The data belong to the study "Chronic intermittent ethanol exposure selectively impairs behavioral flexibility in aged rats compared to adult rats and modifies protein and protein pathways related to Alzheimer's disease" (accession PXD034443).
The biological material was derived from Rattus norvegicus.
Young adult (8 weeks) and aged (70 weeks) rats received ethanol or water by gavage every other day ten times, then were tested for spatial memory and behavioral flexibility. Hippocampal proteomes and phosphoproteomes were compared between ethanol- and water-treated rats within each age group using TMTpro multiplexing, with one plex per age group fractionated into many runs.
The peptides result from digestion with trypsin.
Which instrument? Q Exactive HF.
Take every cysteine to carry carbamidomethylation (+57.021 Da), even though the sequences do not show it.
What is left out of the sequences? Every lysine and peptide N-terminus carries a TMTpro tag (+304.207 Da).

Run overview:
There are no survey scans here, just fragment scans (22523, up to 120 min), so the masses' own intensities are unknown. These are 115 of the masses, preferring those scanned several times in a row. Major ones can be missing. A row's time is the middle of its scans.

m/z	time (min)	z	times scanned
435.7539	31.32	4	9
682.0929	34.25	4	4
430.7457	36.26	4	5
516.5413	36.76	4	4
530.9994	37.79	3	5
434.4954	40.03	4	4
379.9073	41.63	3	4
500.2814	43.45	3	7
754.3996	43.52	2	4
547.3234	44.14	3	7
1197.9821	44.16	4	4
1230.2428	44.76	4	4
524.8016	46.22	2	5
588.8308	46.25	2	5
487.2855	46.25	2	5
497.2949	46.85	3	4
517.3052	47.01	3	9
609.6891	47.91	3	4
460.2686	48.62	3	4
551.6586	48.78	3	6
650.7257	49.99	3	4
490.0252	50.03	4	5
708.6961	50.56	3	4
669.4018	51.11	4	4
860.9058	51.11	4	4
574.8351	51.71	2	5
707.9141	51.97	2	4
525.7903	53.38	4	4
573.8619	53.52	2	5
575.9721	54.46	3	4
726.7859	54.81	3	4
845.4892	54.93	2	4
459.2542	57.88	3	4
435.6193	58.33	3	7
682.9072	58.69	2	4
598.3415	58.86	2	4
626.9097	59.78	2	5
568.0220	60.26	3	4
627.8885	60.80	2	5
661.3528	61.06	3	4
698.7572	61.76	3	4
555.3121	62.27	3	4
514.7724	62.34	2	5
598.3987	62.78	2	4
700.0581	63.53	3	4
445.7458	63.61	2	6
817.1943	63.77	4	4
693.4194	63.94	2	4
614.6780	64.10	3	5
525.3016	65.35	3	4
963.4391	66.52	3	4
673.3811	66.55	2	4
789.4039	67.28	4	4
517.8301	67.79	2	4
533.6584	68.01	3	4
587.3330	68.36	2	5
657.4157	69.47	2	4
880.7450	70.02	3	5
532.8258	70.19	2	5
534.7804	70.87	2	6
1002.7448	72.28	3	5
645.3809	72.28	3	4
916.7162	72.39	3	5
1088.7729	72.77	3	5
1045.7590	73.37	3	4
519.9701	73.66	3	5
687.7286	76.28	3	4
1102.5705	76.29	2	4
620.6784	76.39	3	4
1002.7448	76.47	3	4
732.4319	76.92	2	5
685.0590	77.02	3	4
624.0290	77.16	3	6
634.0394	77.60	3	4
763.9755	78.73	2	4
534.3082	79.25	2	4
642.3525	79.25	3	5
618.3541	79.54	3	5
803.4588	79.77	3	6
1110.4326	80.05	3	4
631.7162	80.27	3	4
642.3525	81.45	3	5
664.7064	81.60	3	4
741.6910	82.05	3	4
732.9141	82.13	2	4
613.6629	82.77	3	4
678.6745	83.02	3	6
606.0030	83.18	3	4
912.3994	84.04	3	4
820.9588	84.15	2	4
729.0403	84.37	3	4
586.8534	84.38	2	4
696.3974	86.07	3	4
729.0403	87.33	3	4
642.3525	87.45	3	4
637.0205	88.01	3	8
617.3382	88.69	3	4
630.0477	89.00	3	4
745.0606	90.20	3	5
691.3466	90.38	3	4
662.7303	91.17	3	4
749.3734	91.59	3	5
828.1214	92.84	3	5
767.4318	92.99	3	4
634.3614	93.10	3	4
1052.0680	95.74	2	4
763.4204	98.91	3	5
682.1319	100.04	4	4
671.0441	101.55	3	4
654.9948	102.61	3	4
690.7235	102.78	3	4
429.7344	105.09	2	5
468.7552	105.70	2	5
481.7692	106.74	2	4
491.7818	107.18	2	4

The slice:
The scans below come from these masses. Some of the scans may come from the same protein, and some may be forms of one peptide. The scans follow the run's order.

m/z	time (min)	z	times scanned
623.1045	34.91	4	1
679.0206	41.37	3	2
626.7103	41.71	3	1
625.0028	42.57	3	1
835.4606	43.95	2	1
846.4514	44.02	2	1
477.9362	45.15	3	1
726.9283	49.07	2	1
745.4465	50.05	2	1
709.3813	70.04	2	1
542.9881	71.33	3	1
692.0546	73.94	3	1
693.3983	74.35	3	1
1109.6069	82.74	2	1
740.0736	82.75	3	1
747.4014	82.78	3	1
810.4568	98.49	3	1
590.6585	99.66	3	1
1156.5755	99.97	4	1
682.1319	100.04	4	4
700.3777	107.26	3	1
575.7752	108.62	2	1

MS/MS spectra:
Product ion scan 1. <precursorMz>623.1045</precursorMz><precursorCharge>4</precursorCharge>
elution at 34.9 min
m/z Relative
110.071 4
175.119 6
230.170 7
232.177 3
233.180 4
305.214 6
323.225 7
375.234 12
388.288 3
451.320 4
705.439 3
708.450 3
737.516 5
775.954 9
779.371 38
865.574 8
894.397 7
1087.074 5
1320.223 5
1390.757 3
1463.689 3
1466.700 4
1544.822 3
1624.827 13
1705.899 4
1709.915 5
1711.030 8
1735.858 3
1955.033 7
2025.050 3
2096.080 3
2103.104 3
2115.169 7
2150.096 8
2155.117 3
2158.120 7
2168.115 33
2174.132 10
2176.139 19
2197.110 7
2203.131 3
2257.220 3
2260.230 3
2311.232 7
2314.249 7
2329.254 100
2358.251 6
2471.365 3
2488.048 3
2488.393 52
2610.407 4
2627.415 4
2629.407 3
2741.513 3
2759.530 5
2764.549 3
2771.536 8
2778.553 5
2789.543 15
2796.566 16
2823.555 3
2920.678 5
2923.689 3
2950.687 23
Peak annotations:
y1	175.119
intact tag	305.214
y3	375.234
b1	737.516
y7	779.371
b2	865.574
y8	894.397
y13	1624.827
b8	1711.030
y14-NH3	1735.858
b12	2115.169
Proposed sequence: KQPGSGKN(+0.98)TMGDLSR, probability 0.85; or anything else, probability 0.15
Source protein: Neuronal pentraxin-1 (Nptx1, P47971)

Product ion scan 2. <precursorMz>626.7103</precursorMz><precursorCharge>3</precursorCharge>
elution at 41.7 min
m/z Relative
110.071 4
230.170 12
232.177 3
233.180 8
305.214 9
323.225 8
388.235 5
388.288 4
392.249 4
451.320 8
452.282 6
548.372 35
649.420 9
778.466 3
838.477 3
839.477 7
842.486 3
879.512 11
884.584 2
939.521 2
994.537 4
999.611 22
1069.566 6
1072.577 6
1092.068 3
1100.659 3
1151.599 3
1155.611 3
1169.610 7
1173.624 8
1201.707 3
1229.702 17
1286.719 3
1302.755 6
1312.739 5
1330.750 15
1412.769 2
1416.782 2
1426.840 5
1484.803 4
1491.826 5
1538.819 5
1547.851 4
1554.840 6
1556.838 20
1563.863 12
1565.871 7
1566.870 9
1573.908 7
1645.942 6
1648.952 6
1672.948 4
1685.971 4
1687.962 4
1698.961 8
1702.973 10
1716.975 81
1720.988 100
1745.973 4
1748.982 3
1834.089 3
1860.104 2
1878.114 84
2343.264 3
Peak annotations:
intact tag	305.214
y1	451.320
b1	452.282
y2	548.372
y3	649.420
y4	778.466
y5	879.512
b2	884.584
y6	994.537
b3	999.611
b4	1100.659
a5	1201.707
b5	1229.702
a6	1302.755
b6-H2O	1312.739
b6	1330.750
y7	1426.840
prec	1878.114
Proposed sequence: FKDTETPK, probability 0.99
Source protein: Brevican core protein (Bcan, P55068)

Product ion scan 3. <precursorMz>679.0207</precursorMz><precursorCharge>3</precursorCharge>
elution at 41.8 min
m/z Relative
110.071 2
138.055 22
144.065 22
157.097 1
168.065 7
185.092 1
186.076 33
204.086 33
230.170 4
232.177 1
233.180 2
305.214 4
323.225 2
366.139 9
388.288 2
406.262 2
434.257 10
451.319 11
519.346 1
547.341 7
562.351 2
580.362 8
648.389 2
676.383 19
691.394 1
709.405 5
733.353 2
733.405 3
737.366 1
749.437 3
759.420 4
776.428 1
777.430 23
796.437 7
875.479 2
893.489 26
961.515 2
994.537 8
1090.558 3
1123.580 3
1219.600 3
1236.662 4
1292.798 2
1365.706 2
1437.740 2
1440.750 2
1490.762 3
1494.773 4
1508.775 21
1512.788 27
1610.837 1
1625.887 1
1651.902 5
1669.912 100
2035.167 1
Peak annotations:
ox HexNAc fragment	138.055
ox HexNAc fragment	144.065
int. PS-CO	157.097
ox HexNAc-2H2O	168.065
int. PS	185.092
ox HexNAc-H2O	186.076
ox HexNAc	204.086
intact tag	305.214
ox HexHexNAc	366.139
a1	406.262
b1	434.257
y1	451.319
a2	519.346
b2	547.341
y2-H2O	562.351
y2	580.362
a3	648.389
b3	676.383
y3-H2O	691.394
y3	709.405
a4	749.437
b4-H2O	759.420
b4	777.430
y4	796.437
y5-H2O	875.479
y5	893.489
b6	961.515
y6	994.537
b7	1090.558
y7	1123.580
b8	1219.600
y8	1236.662
Y0	1669.912
Proposed sequence: ELETPSEEK + O-linked sugar of composition HexNAc1Hex1 (+365.132 Da) (site open), probability 0.90
Source protein: a variant or close relative of Brevican core protein (Bcan, P55068)

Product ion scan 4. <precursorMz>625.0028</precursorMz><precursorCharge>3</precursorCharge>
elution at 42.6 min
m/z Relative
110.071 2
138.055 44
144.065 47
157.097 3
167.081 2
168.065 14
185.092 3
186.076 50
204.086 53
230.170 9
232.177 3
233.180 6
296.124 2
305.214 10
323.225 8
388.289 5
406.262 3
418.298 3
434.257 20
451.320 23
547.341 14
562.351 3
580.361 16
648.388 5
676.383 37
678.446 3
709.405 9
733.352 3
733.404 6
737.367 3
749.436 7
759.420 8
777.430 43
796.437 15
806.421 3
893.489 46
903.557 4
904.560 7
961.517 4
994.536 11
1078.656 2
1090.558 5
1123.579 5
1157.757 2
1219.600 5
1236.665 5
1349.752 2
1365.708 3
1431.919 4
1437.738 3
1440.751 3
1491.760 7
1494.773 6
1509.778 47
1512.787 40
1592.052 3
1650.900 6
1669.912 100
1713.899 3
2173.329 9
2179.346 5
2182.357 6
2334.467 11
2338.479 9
Peak annotations:
ox HexNAc fragment	138.055
ox HexNAc fragment	144.065
int. PS-CO	157.097
int. PS-H2O	167.081
ox HexNAc-2H2O	168.065
int. PS	185.092
ox HexNAc-H2O	186.076
ox HexNAc	204.086
intact tag	305.214
a1	406.262
b1	434.257
y1	451.320
b2	547.341
y2-H2O	562.351
y2	580.361
a3	648.388
b3	676.383
y3	709.405
a4	749.436
b4-H2O	759.420
b4	777.430
y4	796.437
y5	893.489
b6	961.517
y6	994.536
b7	1090.558
y7	1123.579
b8	1219.600
y8	1236.665
Y0	1669.912
Proposed sequence: ELETPSEEK plus O-linked sugar of composition HexNAc1 (+203.079 Da), site not determined, probability 0.90
Source protein: a variant or close relative of Brevican core protein (Bcan, P55068)

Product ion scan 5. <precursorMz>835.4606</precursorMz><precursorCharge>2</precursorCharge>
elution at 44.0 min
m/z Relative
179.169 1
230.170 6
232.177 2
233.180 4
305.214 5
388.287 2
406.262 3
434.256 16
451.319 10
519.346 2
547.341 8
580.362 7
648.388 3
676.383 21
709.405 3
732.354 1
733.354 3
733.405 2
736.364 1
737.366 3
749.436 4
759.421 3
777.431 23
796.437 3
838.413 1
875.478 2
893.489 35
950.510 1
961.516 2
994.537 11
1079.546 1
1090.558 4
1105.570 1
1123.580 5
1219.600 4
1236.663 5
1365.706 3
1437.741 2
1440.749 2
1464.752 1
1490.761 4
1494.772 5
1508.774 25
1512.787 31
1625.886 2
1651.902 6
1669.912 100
Peak annotations:
intact tag	305.214
a1	406.262
b1	434.256
y1	451.319
a2	519.346
b2	547.341
y2	580.362
a3	648.388
b3	676.383
y3	709.405
a4	749.436
b4-H2O	759.421
b4	777.431
y4	796.437
y5-H2O	875.478
y5	893.489
b6	961.516
y6	994.537
b7	1090.558
y7-H2O	1105.570
y7	1123.580
b8	1219.600
y8	1236.663
prec	1669.912
Proposed sequence: ELETPSEEK, probability 0.99
Source protein: a variant or close relative of Brevican core protein (Bcan, P55068)

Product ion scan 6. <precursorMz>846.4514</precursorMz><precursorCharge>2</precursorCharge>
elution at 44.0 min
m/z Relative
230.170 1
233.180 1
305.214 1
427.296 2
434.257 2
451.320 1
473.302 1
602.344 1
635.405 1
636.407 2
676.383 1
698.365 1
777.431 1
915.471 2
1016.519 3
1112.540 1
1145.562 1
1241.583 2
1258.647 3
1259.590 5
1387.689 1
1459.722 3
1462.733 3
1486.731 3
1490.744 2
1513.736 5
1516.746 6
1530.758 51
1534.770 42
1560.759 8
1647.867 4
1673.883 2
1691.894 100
Peak annotations:
intact tag	305.214
b1	434.257
y1	451.320
b3	676.383
b4	777.431
y5	915.471
y6	1016.519
b7	1112.540
y7	1145.562
b8	1241.583
y8	1258.647
prec	1691.894
Proposed sequence: ELETPSEEK with a sodium ion in place of a proton (+21.982 Da); the site is not settled, probability 0.40; or anything else, probability 0.60
Source protein: a variant or close relative of Brevican core protein (Bcan, P55068), if the peptide is right

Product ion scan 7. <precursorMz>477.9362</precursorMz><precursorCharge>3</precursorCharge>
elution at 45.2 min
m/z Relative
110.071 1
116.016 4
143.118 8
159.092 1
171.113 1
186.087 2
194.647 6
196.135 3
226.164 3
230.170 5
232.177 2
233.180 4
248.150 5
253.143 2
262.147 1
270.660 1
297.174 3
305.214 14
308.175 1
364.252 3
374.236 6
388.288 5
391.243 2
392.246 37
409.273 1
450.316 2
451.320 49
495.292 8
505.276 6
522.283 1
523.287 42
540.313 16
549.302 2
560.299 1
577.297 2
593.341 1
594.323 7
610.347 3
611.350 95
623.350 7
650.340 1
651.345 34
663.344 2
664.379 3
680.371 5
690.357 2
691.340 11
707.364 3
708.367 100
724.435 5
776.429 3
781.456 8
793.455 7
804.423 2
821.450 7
Peak annotations:
int. GL-CO	143.118
int. GL	171.113
int. QG	186.087
y1++	226.164
intact tag	305.214
a1	364.252
b1	392.246
y1	451.320
a2	495.292
b2-H2O	505.276
b2	523.287
y2-H2O	593.341
y2-NH3	594.323
y2	611.350
a3	623.350
b3	651.345
a4	680.371
b4-H2O	690.357
b4-NH3	691.340
b4	708.367
y3	724.435
y4	781.456
a5	793.455
b5-NH3	804.423
b5	821.450
Proposed sequence: SMQGLCK, probability 0.99
Source protein: Solute carrier family 25 member 3 (Slc25a3, P16036)

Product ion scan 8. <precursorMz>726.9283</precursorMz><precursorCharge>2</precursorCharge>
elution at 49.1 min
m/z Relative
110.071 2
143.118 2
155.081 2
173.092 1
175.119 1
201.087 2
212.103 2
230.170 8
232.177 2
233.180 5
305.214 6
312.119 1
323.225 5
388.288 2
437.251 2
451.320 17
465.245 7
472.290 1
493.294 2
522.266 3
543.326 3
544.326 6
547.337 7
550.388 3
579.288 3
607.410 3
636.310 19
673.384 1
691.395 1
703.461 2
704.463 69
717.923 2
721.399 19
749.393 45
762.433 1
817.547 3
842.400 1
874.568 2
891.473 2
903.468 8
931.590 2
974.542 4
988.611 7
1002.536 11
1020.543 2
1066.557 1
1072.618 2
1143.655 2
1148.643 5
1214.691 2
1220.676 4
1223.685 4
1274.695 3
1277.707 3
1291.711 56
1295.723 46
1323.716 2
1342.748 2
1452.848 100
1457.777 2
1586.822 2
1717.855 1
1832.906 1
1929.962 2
Peak annotations:
intact tag	305.214
a1	437.251
y1	451.320
b1	465.245
b2	522.266
y2	550.388
b3	579.288
y3	607.410
b4	636.310
y4	704.463
prec-H2O++	717.923
a5	721.399
b5	749.393
y5	817.547
y6	874.568
b7	903.468
y7	931.590
a8	974.542
y8	988.611
b8	1002.536
prec	1452.848
Proposed sequence: CGGGLPGVK, probability 0.99
Source protein: Brevican core protein (Bcan, P55068)

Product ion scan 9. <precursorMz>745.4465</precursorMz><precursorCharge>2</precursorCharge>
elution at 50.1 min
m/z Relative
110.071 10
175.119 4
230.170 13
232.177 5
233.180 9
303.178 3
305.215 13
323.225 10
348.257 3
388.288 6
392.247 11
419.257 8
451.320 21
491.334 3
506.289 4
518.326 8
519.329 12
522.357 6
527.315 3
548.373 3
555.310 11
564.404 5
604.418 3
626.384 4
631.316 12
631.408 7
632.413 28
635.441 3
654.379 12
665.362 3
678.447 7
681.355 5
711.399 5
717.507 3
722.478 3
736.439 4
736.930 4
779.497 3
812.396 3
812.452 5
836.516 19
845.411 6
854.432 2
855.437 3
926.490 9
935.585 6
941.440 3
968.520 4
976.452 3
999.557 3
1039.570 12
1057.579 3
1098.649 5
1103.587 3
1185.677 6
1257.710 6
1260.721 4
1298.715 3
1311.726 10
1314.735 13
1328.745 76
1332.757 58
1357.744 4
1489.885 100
Peak annotations:
intact tag	305.215
b1	392.247
y1	451.320
a2	527.315
b2	555.310
y2	564.404
a3	626.384
b3	654.379
y3	678.447
b4	711.399
prec-H2O++	736.439
prec-NH3++	736.930
y4	779.497
b5	812.452
y5	836.516
b6	926.490
y6	935.585
b7	1039.570
y7	1098.649
prec	1489.885
Proposed sequence: SYVGTNLK, probability 0.99
Source protein: Golgi brefeldin A resistant guanine nucleotide exchange factor 1 (Gbf1, F1M8X9)

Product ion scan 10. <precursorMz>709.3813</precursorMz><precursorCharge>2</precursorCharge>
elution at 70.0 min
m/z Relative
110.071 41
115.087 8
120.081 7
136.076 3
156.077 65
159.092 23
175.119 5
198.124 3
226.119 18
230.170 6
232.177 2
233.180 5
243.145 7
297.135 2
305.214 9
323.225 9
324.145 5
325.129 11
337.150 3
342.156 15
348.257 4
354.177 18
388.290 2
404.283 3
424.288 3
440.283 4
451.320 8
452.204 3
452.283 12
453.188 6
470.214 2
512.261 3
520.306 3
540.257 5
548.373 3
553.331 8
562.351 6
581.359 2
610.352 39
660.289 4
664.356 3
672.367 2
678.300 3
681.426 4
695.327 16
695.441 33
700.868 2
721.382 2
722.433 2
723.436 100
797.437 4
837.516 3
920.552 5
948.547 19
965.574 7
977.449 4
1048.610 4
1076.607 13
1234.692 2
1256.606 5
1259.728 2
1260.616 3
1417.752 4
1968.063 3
Peak annotations:
immonium H	110.071
immonium F	120.081
y1	156.077
immonium W	159.092
int. PQ-CO	198.124
int. PQ	226.119
intact tag	305.214
y2-H2O	324.145
y2	342.156
int. PQQ	354.177
a1	424.288
y3-H2O	452.204
b1	452.283
y3-NH3	453.188
y3	470.214
int. PQQW	540.257
b2	553.331
b3	610.352
y5-NH3	678.300
y5	695.327
a4	695.441
prec-NH3++	700.868
b4	723.436
a6	920.552
b6	948.547
a7	1048.610
b7	1076.607
prec	1417.752
Proposed sequence: FTGLPQQWH, probability 0.99
Source protein: Serine/threonine-protein kinase PAK 5 (Pak5, D4A280)

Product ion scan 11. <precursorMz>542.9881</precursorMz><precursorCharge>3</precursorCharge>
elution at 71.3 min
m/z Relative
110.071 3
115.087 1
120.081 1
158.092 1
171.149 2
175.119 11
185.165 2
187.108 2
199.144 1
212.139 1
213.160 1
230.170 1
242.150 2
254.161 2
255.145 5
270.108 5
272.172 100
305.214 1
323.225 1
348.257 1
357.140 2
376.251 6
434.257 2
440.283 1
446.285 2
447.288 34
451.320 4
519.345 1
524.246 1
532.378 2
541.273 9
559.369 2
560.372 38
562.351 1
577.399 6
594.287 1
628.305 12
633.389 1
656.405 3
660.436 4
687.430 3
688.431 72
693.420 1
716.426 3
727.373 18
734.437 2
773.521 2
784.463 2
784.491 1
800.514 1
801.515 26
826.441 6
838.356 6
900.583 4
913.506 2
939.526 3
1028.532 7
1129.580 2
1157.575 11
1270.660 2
Peak annotations:
y1-NH3	158.092
int. VV-CO	171.149
y1	175.119
int. LV-CO	185.165
int. VS	187.108
int. VV	199.144
int. LV	213.160
int. LQ	242.150
y2-H2O	254.161
y2-NH3	255.145
int. PGD	270.108
y2	272.172
intact tag	305.214
a1	348.257
int. SPGD	357.140
b1	376.251
b2	447.288
y5-NH3	524.246
a3	532.378
y5	541.273
b3	560.372
y6	628.305
a4	660.436
b4	688.431
y7	727.373
a5	773.521
b5-NH3	784.491
b5	801.515
y8	826.441
b6	900.583
y9	939.526
Proposed sequence: AALQLVVSPGDPR, probability 0.99
Source protein: Serine/threonine-protein kinase PAK 5 (Pak5, D4A280)

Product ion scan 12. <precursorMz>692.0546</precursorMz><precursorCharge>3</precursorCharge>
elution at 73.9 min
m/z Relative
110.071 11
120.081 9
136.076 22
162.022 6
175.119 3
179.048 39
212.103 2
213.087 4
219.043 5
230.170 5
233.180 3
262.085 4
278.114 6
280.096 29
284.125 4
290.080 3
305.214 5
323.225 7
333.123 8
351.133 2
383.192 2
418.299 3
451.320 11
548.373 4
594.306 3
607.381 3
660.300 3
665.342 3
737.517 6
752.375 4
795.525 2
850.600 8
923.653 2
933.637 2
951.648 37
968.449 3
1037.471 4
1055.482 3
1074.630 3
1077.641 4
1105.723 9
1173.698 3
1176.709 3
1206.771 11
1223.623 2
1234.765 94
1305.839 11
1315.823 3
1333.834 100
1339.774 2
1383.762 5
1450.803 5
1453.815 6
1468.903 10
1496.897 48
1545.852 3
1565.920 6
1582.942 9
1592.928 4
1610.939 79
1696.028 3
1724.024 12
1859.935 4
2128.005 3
Peak annotations:
immonium Y	136.076
y1	179.048
y2-H2O	262.085
int. YN	278.114
y2	280.096
int. PGE	284.125
intact tag	305.214
y3-H2O	333.123
y3	351.133
int. PGEV	383.192
int. PGEVYN	660.300
b1	737.517
b2	850.600
a3	923.653
b3-H2O	933.637
b3	951.648
b5	1105.723
a6	1206.771
b6	1234.765
a7	1305.839
b7-H2O	1315.823
b7	1333.834
a8	1468.903
b8	1496.897
a9	1582.942
b9-H2O	1592.928
b9	1610.939
a10	1696.028
b10	1724.024
Proposed sequence: KLTPGEVYNLATC, probability 0.99
Source protein: Neuronal pentraxin-1 (Nptx1, P47971)

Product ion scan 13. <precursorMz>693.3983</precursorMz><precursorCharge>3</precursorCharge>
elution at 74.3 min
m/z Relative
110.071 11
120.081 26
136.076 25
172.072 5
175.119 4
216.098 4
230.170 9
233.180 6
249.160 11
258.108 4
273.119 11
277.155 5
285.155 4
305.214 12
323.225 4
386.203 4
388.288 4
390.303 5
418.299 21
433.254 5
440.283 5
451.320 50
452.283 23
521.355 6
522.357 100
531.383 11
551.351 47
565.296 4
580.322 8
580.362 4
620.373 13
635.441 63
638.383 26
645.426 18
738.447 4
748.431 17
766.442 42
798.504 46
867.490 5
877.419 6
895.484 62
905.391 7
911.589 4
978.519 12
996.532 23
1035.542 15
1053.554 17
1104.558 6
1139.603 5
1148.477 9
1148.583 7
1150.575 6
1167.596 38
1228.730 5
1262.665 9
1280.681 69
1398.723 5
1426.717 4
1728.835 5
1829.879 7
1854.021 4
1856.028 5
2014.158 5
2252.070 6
Peak annotations:
immonium F	120.081
immonium Y	136.076
int. GN	172.072
int. SQ	216.098
int. LY-CO	249.160
int. QE	258.108
int. TGN	273.119
int. LY	277.155
int. GNL	285.155
intact tag	305.214
int. TGNL	386.203
y1	451.320
b1	452.283
y2	522.357
b2	551.351
b3-H2O	620.373
y3	635.441
b3	638.383
a4	738.447
b4-H2O	748.431
b4	766.442
y4	798.504
a5	867.490
b5	895.484
y5	911.589
b6-H2O	978.519
b6	996.532
b7-H2O	1035.542
b7	1053.554
a8	1139.603
b8-NH3	1150.575
b8	1167.596
b9-H2O	1262.665
b9	1280.681
b10-NH3	1426.717
Proposed sequence: FVSQETGNLYIAK, probability 0.99
Source protein: Contactin-4 (Cntn4, Q62845)

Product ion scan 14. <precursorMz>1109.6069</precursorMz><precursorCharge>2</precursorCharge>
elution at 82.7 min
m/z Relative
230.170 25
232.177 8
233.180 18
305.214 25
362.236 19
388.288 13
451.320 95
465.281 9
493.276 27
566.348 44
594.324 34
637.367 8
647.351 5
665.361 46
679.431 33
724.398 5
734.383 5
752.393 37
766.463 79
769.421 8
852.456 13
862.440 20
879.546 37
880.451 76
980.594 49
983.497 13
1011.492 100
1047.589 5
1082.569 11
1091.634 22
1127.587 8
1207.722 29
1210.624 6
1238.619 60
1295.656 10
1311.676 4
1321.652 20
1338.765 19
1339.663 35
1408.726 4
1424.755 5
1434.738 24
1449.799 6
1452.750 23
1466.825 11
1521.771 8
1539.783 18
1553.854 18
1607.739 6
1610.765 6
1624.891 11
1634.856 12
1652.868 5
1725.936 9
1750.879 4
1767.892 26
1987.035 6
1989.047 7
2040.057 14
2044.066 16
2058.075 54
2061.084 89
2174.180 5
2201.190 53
Peak annotations:
intact tag	305.214
b1	362.236
y1	451.320
a2	465.281
b2	493.276
y2	566.348
b3	594.324
a4	637.367
b4-H2O	647.351
b4	665.361
y3	679.431
a5	724.398
b5-H2O	734.383
b5	752.393
y4	766.463
a6	852.456
b6-H2O	862.440
y5	879.546
b6	880.451
y6	980.594
a7	983.497
b7	1011.492
y7-NH3	1091.634
y8	1207.722
a9	1210.624
b9	1238.619
a10	1311.676
b10-H2O	1321.652
y9	1338.765
b10	1339.663
a11	1424.755
b11-H2O	1434.738
y10-NH3	1449.799
b11	1452.750
y10	1466.825
b12-H2O	1521.771
b12	1539.783
y11	1553.854
y12	1624.891
b13-H2O	1634.856
b13	1652.868
y13	1725.936
b14-NH3	1750.879
b14	1767.892
Proposed sequence: GMTASQMVQTLSLDK, probability 0.99
Source protein: Serpin B6 (Serpinb6a, A0ABK0LM84)

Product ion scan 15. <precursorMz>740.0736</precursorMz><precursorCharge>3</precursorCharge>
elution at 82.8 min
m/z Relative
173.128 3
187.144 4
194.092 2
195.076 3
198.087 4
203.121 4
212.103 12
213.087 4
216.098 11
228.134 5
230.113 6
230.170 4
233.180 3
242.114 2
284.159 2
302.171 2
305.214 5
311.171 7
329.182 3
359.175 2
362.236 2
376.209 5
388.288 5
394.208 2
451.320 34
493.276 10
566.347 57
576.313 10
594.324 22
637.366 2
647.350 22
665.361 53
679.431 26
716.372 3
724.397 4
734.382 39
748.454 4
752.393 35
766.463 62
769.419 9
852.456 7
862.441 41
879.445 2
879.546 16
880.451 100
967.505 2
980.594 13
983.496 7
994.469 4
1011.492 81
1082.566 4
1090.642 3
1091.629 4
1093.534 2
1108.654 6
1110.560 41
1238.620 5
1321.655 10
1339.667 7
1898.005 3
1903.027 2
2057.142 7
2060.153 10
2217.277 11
The same neutral mass as scan 14, at another charge and at about the same time. The peaks in common include scan 14's b9, b10, y1, y2, y3, y4, y5 and y6.
Peak annotations:
int. SQ-H2O	198.087
int. QT-H2O	212.103
int. SQ	216.098
int. VQ	228.134
int. QT	230.113
int. TLS-H2O	284.159
int. TLS	302.171
intact tag	305.214
int. VQT-H2O	311.171
int. VQT	329.182
int. QMV	359.175
b1	362.236
y1	451.320
b2	493.276
y2	566.347
b3-H2O	576.313
b3	594.324
a4	637.366
b4-H2O	647.350
b4	665.361
y3	679.431
a5	724.397
b5-H2O	734.382
y4-H2O	748.454
b5	752.393
y4	766.463
a6	852.456
b6-H2O	862.441
y5	879.546
b6	880.451
y6	980.594
a7	983.496
b7-NH3	994.469
b7	1011.492
a8	1082.566
y7-H2O	1090.642
y7-NH3	1091.629
b8-NH3	1093.534
y7	1108.654
b8	1110.560
b9	1238.620
b10-H2O	1321.655
b10	1339.667
Proposed sequence: GMTASQMVQTLSLDK, probability 0.99
Source protein: Serpin B6 (Serpinb6a, A0ABK0LM84)

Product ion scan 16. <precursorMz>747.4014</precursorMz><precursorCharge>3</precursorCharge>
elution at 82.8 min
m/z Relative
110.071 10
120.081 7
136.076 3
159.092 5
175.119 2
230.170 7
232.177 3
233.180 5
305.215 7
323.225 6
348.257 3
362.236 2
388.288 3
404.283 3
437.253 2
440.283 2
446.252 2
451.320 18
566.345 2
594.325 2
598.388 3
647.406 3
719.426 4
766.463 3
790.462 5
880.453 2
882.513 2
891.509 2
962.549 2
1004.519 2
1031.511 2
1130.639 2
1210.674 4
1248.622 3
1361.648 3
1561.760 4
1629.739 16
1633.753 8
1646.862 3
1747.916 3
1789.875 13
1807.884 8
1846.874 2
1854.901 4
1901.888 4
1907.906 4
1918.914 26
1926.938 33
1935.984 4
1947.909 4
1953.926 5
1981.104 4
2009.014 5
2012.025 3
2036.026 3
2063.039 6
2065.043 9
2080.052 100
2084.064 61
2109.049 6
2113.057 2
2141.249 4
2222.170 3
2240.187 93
Peak annotations: none made
Proposed sequence: unassigned

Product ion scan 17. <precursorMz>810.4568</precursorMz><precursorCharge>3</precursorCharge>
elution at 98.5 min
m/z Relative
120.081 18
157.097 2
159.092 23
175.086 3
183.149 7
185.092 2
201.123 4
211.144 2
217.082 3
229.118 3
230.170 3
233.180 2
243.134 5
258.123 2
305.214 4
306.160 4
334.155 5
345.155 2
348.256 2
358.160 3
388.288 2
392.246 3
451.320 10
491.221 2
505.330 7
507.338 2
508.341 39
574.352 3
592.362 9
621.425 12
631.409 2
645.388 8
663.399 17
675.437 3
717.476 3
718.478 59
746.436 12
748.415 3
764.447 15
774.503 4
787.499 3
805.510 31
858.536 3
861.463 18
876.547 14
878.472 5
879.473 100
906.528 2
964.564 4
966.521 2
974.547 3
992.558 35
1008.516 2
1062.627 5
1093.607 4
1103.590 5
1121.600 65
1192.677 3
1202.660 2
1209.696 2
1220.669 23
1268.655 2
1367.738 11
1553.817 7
Peak annotations:
immonium F	120.081
int. SP-CO	157.097
immonium W	159.092
int. PI-CO	183.149
int. SP	185.092
int. LS	201.123
int. PI	211.144
int. TD	217.082
int. DI	229.118
int. IE	243.134
int. WA	258.123
intact tag	305.214
int. FW-CO	306.160
int. FW	334.155
int. WAS	345.155
int. DIE	358.160
b1	392.246
y1	451.320
b2	505.330
y2	508.341
b3-H2O	574.352
b3	592.362
y3	621.425
b4-H2O	645.388
b4	663.399
y4	718.478
b5-H2O	746.436
b5	764.447
y5-H2O	787.499
y5	805.510
y6-H2O	858.536
b6-H2O	861.463
y6	876.547
b6	879.473
a7	964.564
b7-H2O	974.547
b7	992.558
y7	1062.627
a8	1093.607
b8-H2O	1103.590
b8	1121.600
y8-NH3	1192.677
b9-H2O	1202.660
y8	1209.696
b9	1220.669
b10	1367.738
b11	1553.817
Proposed sequence: SLSATDIEVFWASPIGK, probability 0.99
Source protein: Contactin-4 (Cntn4, Q62845)

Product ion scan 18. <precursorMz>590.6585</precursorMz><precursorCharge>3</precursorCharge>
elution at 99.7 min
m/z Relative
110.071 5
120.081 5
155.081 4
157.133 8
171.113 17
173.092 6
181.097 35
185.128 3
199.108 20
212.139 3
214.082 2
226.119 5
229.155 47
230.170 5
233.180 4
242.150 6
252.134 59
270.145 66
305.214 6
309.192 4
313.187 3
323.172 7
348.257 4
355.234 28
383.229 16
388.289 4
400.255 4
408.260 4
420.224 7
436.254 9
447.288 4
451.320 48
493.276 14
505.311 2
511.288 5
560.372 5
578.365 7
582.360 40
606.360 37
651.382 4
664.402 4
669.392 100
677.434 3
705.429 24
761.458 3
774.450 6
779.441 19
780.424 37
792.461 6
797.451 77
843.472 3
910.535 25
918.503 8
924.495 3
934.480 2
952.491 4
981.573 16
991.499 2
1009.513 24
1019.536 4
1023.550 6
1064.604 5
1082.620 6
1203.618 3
Peak annotations:
y2	229.155
int. GPP	252.134
intact tag	305.214
int. PPQ	323.172
a1	408.260
int. PPPQ	420.224
b1	436.254
b2	493.276
a3	578.365
b3	606.360
y6	664.402
a4	677.434
b4	705.429
y7	761.458
b5-H2O	774.450
b5	792.461
a6	924.495
b6-H2O	934.480
b6	952.491
b7-H2O	991.499
b7	1009.513
b9	1203.618
Proposed sequence: MGLVSCGPPPQLPL, probability 0.99
Source protein: Brevican core protein (Bcan, P55068)

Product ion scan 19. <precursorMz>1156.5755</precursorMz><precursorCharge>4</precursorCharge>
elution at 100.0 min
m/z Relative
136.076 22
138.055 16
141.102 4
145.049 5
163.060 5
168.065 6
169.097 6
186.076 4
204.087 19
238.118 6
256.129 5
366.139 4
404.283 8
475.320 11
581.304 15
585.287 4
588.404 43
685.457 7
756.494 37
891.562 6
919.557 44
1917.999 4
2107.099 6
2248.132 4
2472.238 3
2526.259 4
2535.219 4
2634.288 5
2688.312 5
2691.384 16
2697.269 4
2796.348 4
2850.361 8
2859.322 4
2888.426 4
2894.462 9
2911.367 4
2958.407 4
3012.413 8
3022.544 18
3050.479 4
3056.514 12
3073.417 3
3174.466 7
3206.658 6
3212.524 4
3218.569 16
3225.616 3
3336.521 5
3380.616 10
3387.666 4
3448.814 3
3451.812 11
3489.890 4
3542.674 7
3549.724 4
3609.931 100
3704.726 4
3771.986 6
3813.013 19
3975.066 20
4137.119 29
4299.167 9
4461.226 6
Peak annotations:
immonium Y	136.076
ox HexNAc fragment	138.055
int. PA-CO	141.102
ox HexNAc-2H2O	168.065
int. PA	169.097
ox HexNAc-H2O	186.076
ox HexNAc	204.087
int. PAS-H2O	238.118
int. PAS	256.129
ox HexHexNAc	366.139
b1	404.283
b2	475.320
y5	581.304
int. PASLTD	585.287
b3	588.404
b4	685.457
b5	756.494
a6	891.562
b6	919.557
Y1	3609.931
Y2	3813.013
Y3	3975.066
Y4	4137.119
Y5	4299.167
Proposed sequence: VALPAYPASLTDVSLVLSELRPN(+1216.42)DSGVYR, probability 0.90
Source protein: Brevican core protein (Bcan, P55068)

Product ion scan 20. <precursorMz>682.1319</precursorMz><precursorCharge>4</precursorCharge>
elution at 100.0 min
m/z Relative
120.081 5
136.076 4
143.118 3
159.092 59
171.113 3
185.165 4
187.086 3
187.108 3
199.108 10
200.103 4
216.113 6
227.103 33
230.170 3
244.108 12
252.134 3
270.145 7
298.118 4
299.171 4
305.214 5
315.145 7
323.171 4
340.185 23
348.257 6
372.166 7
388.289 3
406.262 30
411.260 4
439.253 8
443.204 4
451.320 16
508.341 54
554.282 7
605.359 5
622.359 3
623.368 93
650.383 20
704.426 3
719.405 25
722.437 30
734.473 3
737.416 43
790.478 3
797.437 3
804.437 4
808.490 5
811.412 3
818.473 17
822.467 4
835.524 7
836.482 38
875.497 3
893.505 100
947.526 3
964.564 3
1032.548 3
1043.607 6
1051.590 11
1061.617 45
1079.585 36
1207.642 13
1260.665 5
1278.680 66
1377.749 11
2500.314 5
Peak annotations:
immonium F	120.081
int. AV-CO	143.118
immonium W	159.092
int. AV	171.113
int. SV	187.108
int. PE-CO	199.108
int. QA	200.103
int. GW-CO	216.113
int. PE	227.103
int. GW	244.108
int. QAV	299.171
intact tag	305.214
int. WQ	315.145
int. PEL	340.185
int. GWQ	372.166
b1	406.262
int. VPEL	439.253
int. GWQA	443.204
y1	451.320
y2	508.341
int. PELVD	554.282
y3-H2O	605.359
y9-H2O++	622.359
y3	623.368
b3	650.383
y4-H2O	704.426
b4-H2O	719.405
y4	722.437
b4	737.416
a5	808.490
b5-H2O	818.473
y5	835.524
b5	836.482
b6-H2O	875.497
b6	893.505
y6	964.564
y7-H2O	1043.607
a7	1051.590
y7	1061.617
b7	1079.585
b8	1207.642
b9-H2O	1260.665
b9	1278.680
b10	1377.749
Proposed sequence: TPFSVGWQAVSTVPELVDGK, probability 0.99
Source protein: Contactin-4 (Cntn4, Q62845)

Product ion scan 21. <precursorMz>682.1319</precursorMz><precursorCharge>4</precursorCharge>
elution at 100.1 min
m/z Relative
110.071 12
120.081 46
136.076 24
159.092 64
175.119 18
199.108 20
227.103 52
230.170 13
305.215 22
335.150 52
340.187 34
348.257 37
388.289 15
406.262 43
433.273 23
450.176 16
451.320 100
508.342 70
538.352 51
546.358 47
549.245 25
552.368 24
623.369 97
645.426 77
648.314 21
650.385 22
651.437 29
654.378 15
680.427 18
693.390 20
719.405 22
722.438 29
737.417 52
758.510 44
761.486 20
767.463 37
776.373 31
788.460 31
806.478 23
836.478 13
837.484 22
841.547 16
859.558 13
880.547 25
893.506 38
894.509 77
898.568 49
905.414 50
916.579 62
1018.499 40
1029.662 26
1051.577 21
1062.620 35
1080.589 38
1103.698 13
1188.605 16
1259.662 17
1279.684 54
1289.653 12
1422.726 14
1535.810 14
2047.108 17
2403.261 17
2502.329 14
The same precursor as scan 20 and at about the same time. Recurring here: that scan's b3, b4, b5, b6, y1, y2, y3 and y4.
Peak annotations:
immonium F	120.081
immonium W	159.092
intact tag	305.215
int. PEL	340.187
b1	406.262
y1	451.320
y2	508.342
y3	623.369
b3	650.385
b4-H2O	719.405
y4	722.438
b4	737.417
b5	836.478
b6	893.506
Proposed sequence: TPFSVGWQAVSTVPELVDGK, probability 0.90
Source protein: Contactin-4 (Cntn4, Q62845)

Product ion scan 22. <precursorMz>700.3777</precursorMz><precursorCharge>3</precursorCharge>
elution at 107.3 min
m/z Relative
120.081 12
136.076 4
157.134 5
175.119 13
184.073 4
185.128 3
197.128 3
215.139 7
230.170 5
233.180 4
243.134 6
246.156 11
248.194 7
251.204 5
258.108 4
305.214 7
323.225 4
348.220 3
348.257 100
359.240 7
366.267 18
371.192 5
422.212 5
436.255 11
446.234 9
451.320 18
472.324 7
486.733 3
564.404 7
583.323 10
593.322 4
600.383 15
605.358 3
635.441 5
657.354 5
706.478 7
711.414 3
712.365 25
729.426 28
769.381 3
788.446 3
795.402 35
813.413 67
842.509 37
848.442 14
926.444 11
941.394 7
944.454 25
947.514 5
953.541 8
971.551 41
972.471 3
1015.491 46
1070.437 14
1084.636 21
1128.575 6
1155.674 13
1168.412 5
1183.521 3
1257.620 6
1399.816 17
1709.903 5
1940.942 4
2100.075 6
Peak annotations:
immonium F	120.081
int. AI-CO	157.134
y1	175.119
int. AI	185.128
int. IE-CO	215.139
int. IE	243.134
y2	246.156
int. EQ	258.108
intact tag	305.214
y3	359.240
int. IEQ	371.192
b1	436.255
y4	472.324
b2	583.323
y5	600.383
y6-H2O	711.414
b3	712.365
y6	729.426
b4-H2O	795.402
b4	813.413
y7	842.509
b5-H2O	926.444
b5	944.454
y8-H2O	953.541
y8	971.551
b6	1015.491
y9	1084.636
b7	1128.575
y10	1155.674
b8	1257.620
Proposed sequence: MFETMAIEIEQLLAR, probability 0.99
Source protein: Golgi SNAP receptor complex member 1 (Gosr1, Q62931)

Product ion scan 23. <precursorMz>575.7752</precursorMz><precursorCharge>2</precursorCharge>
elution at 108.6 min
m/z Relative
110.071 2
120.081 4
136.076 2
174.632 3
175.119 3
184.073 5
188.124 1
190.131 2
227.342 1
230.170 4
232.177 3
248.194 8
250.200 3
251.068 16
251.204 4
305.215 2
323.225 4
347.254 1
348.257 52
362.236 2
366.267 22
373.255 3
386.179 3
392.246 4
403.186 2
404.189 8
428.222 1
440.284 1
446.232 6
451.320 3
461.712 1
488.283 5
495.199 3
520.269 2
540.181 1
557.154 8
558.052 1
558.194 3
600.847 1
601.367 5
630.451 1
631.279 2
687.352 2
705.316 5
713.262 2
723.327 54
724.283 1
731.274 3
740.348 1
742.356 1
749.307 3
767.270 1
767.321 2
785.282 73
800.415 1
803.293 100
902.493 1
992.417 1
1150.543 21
Peak annotations: none made
Proposed sequence: none found

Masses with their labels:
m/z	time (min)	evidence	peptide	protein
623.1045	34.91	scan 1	KQPGSGKN(+0.98)TMGDLSR	Nptx1
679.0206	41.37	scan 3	ELETPSEEK with O-linked sugar of composition HexNAc1Hex1 (+365.132 Da) (unlocalised)	a variant or close relative of Bcan
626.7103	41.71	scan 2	FKDTETPK	Bcan
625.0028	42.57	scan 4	ELETPSEEK + O-linked sugar of composition HexNAc1 (+203.079 Da) (site open)	a variant or close relative of Bcan
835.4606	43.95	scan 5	ELETPSEEK	a variant or close relative of Bcan
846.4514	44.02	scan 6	ELETPSEEK and a sodium ion in place of a proton (+21.982 Da), position not fixed by the fragments (only a guess)	a variant or close relative of Bcan, if the peptide is right
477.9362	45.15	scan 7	SMQGLCK	Slc25a3
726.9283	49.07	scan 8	CGGGLPGVK	Bcan
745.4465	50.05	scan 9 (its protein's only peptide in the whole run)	SYVGTNLK	Gbf1 (rests on one peptide)
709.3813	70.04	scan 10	FTGLPQQWH	Pak5
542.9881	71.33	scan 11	AALQLVVSPGDPR	Pak5
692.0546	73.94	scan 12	KLTPGEVYNLATC	Nptx1
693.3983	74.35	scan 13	FVSQETGNLYIAK	Cntn4
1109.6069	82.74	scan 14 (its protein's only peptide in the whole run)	GMTASQMVQTLSLDK	Serpinb6a (rests on one peptide)
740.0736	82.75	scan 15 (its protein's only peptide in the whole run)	GMTASQMVQTLSLDK	Serpinb6a (rests on one peptide)
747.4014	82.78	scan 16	unknown	-
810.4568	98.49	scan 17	SLSATDIEVFWASPIGK	Cntn4
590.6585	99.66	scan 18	MGLVSCGPPPQLPL	Bcan
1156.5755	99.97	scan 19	VALPAYPASLTDVSLVLSELRPN(+1216.42)DSGVYR	Bcan
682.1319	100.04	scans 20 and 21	TPFSVGWQAVSTVPELVDGK	Cntn4
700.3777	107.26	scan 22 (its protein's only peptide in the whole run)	MFETMAIEIEQLLAR	Gosr1 (rests on one peptide)
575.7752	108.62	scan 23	unknown	-

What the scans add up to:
- Scans 1 and 12: 2 peptides of Neuronal pentraxin-1 (Nptx1, P47971). These scans cover residues 109-123 and 385-397 of its 432 residues.
- Scans 2, 3, 4, 5, 8, 18 and 19: 5 peptides of Brevican core protein (Bcan, P55068) or of its close relatives. Scan 6 may belong here too.
- Scans 10 and 11: 2 peptides of Serine/threonine-protein kinase PAK 5 (Pak5, D4A280). These scans cover residues 32-40 and 433-445 of its 718 residues.
- Scans 13, 17, 20 and 21: 3 peptides of Contactin-4 (Cntn4, Q62845). These scans cover residues 171-183, 636-655 and 812-828 of its 1026 residues.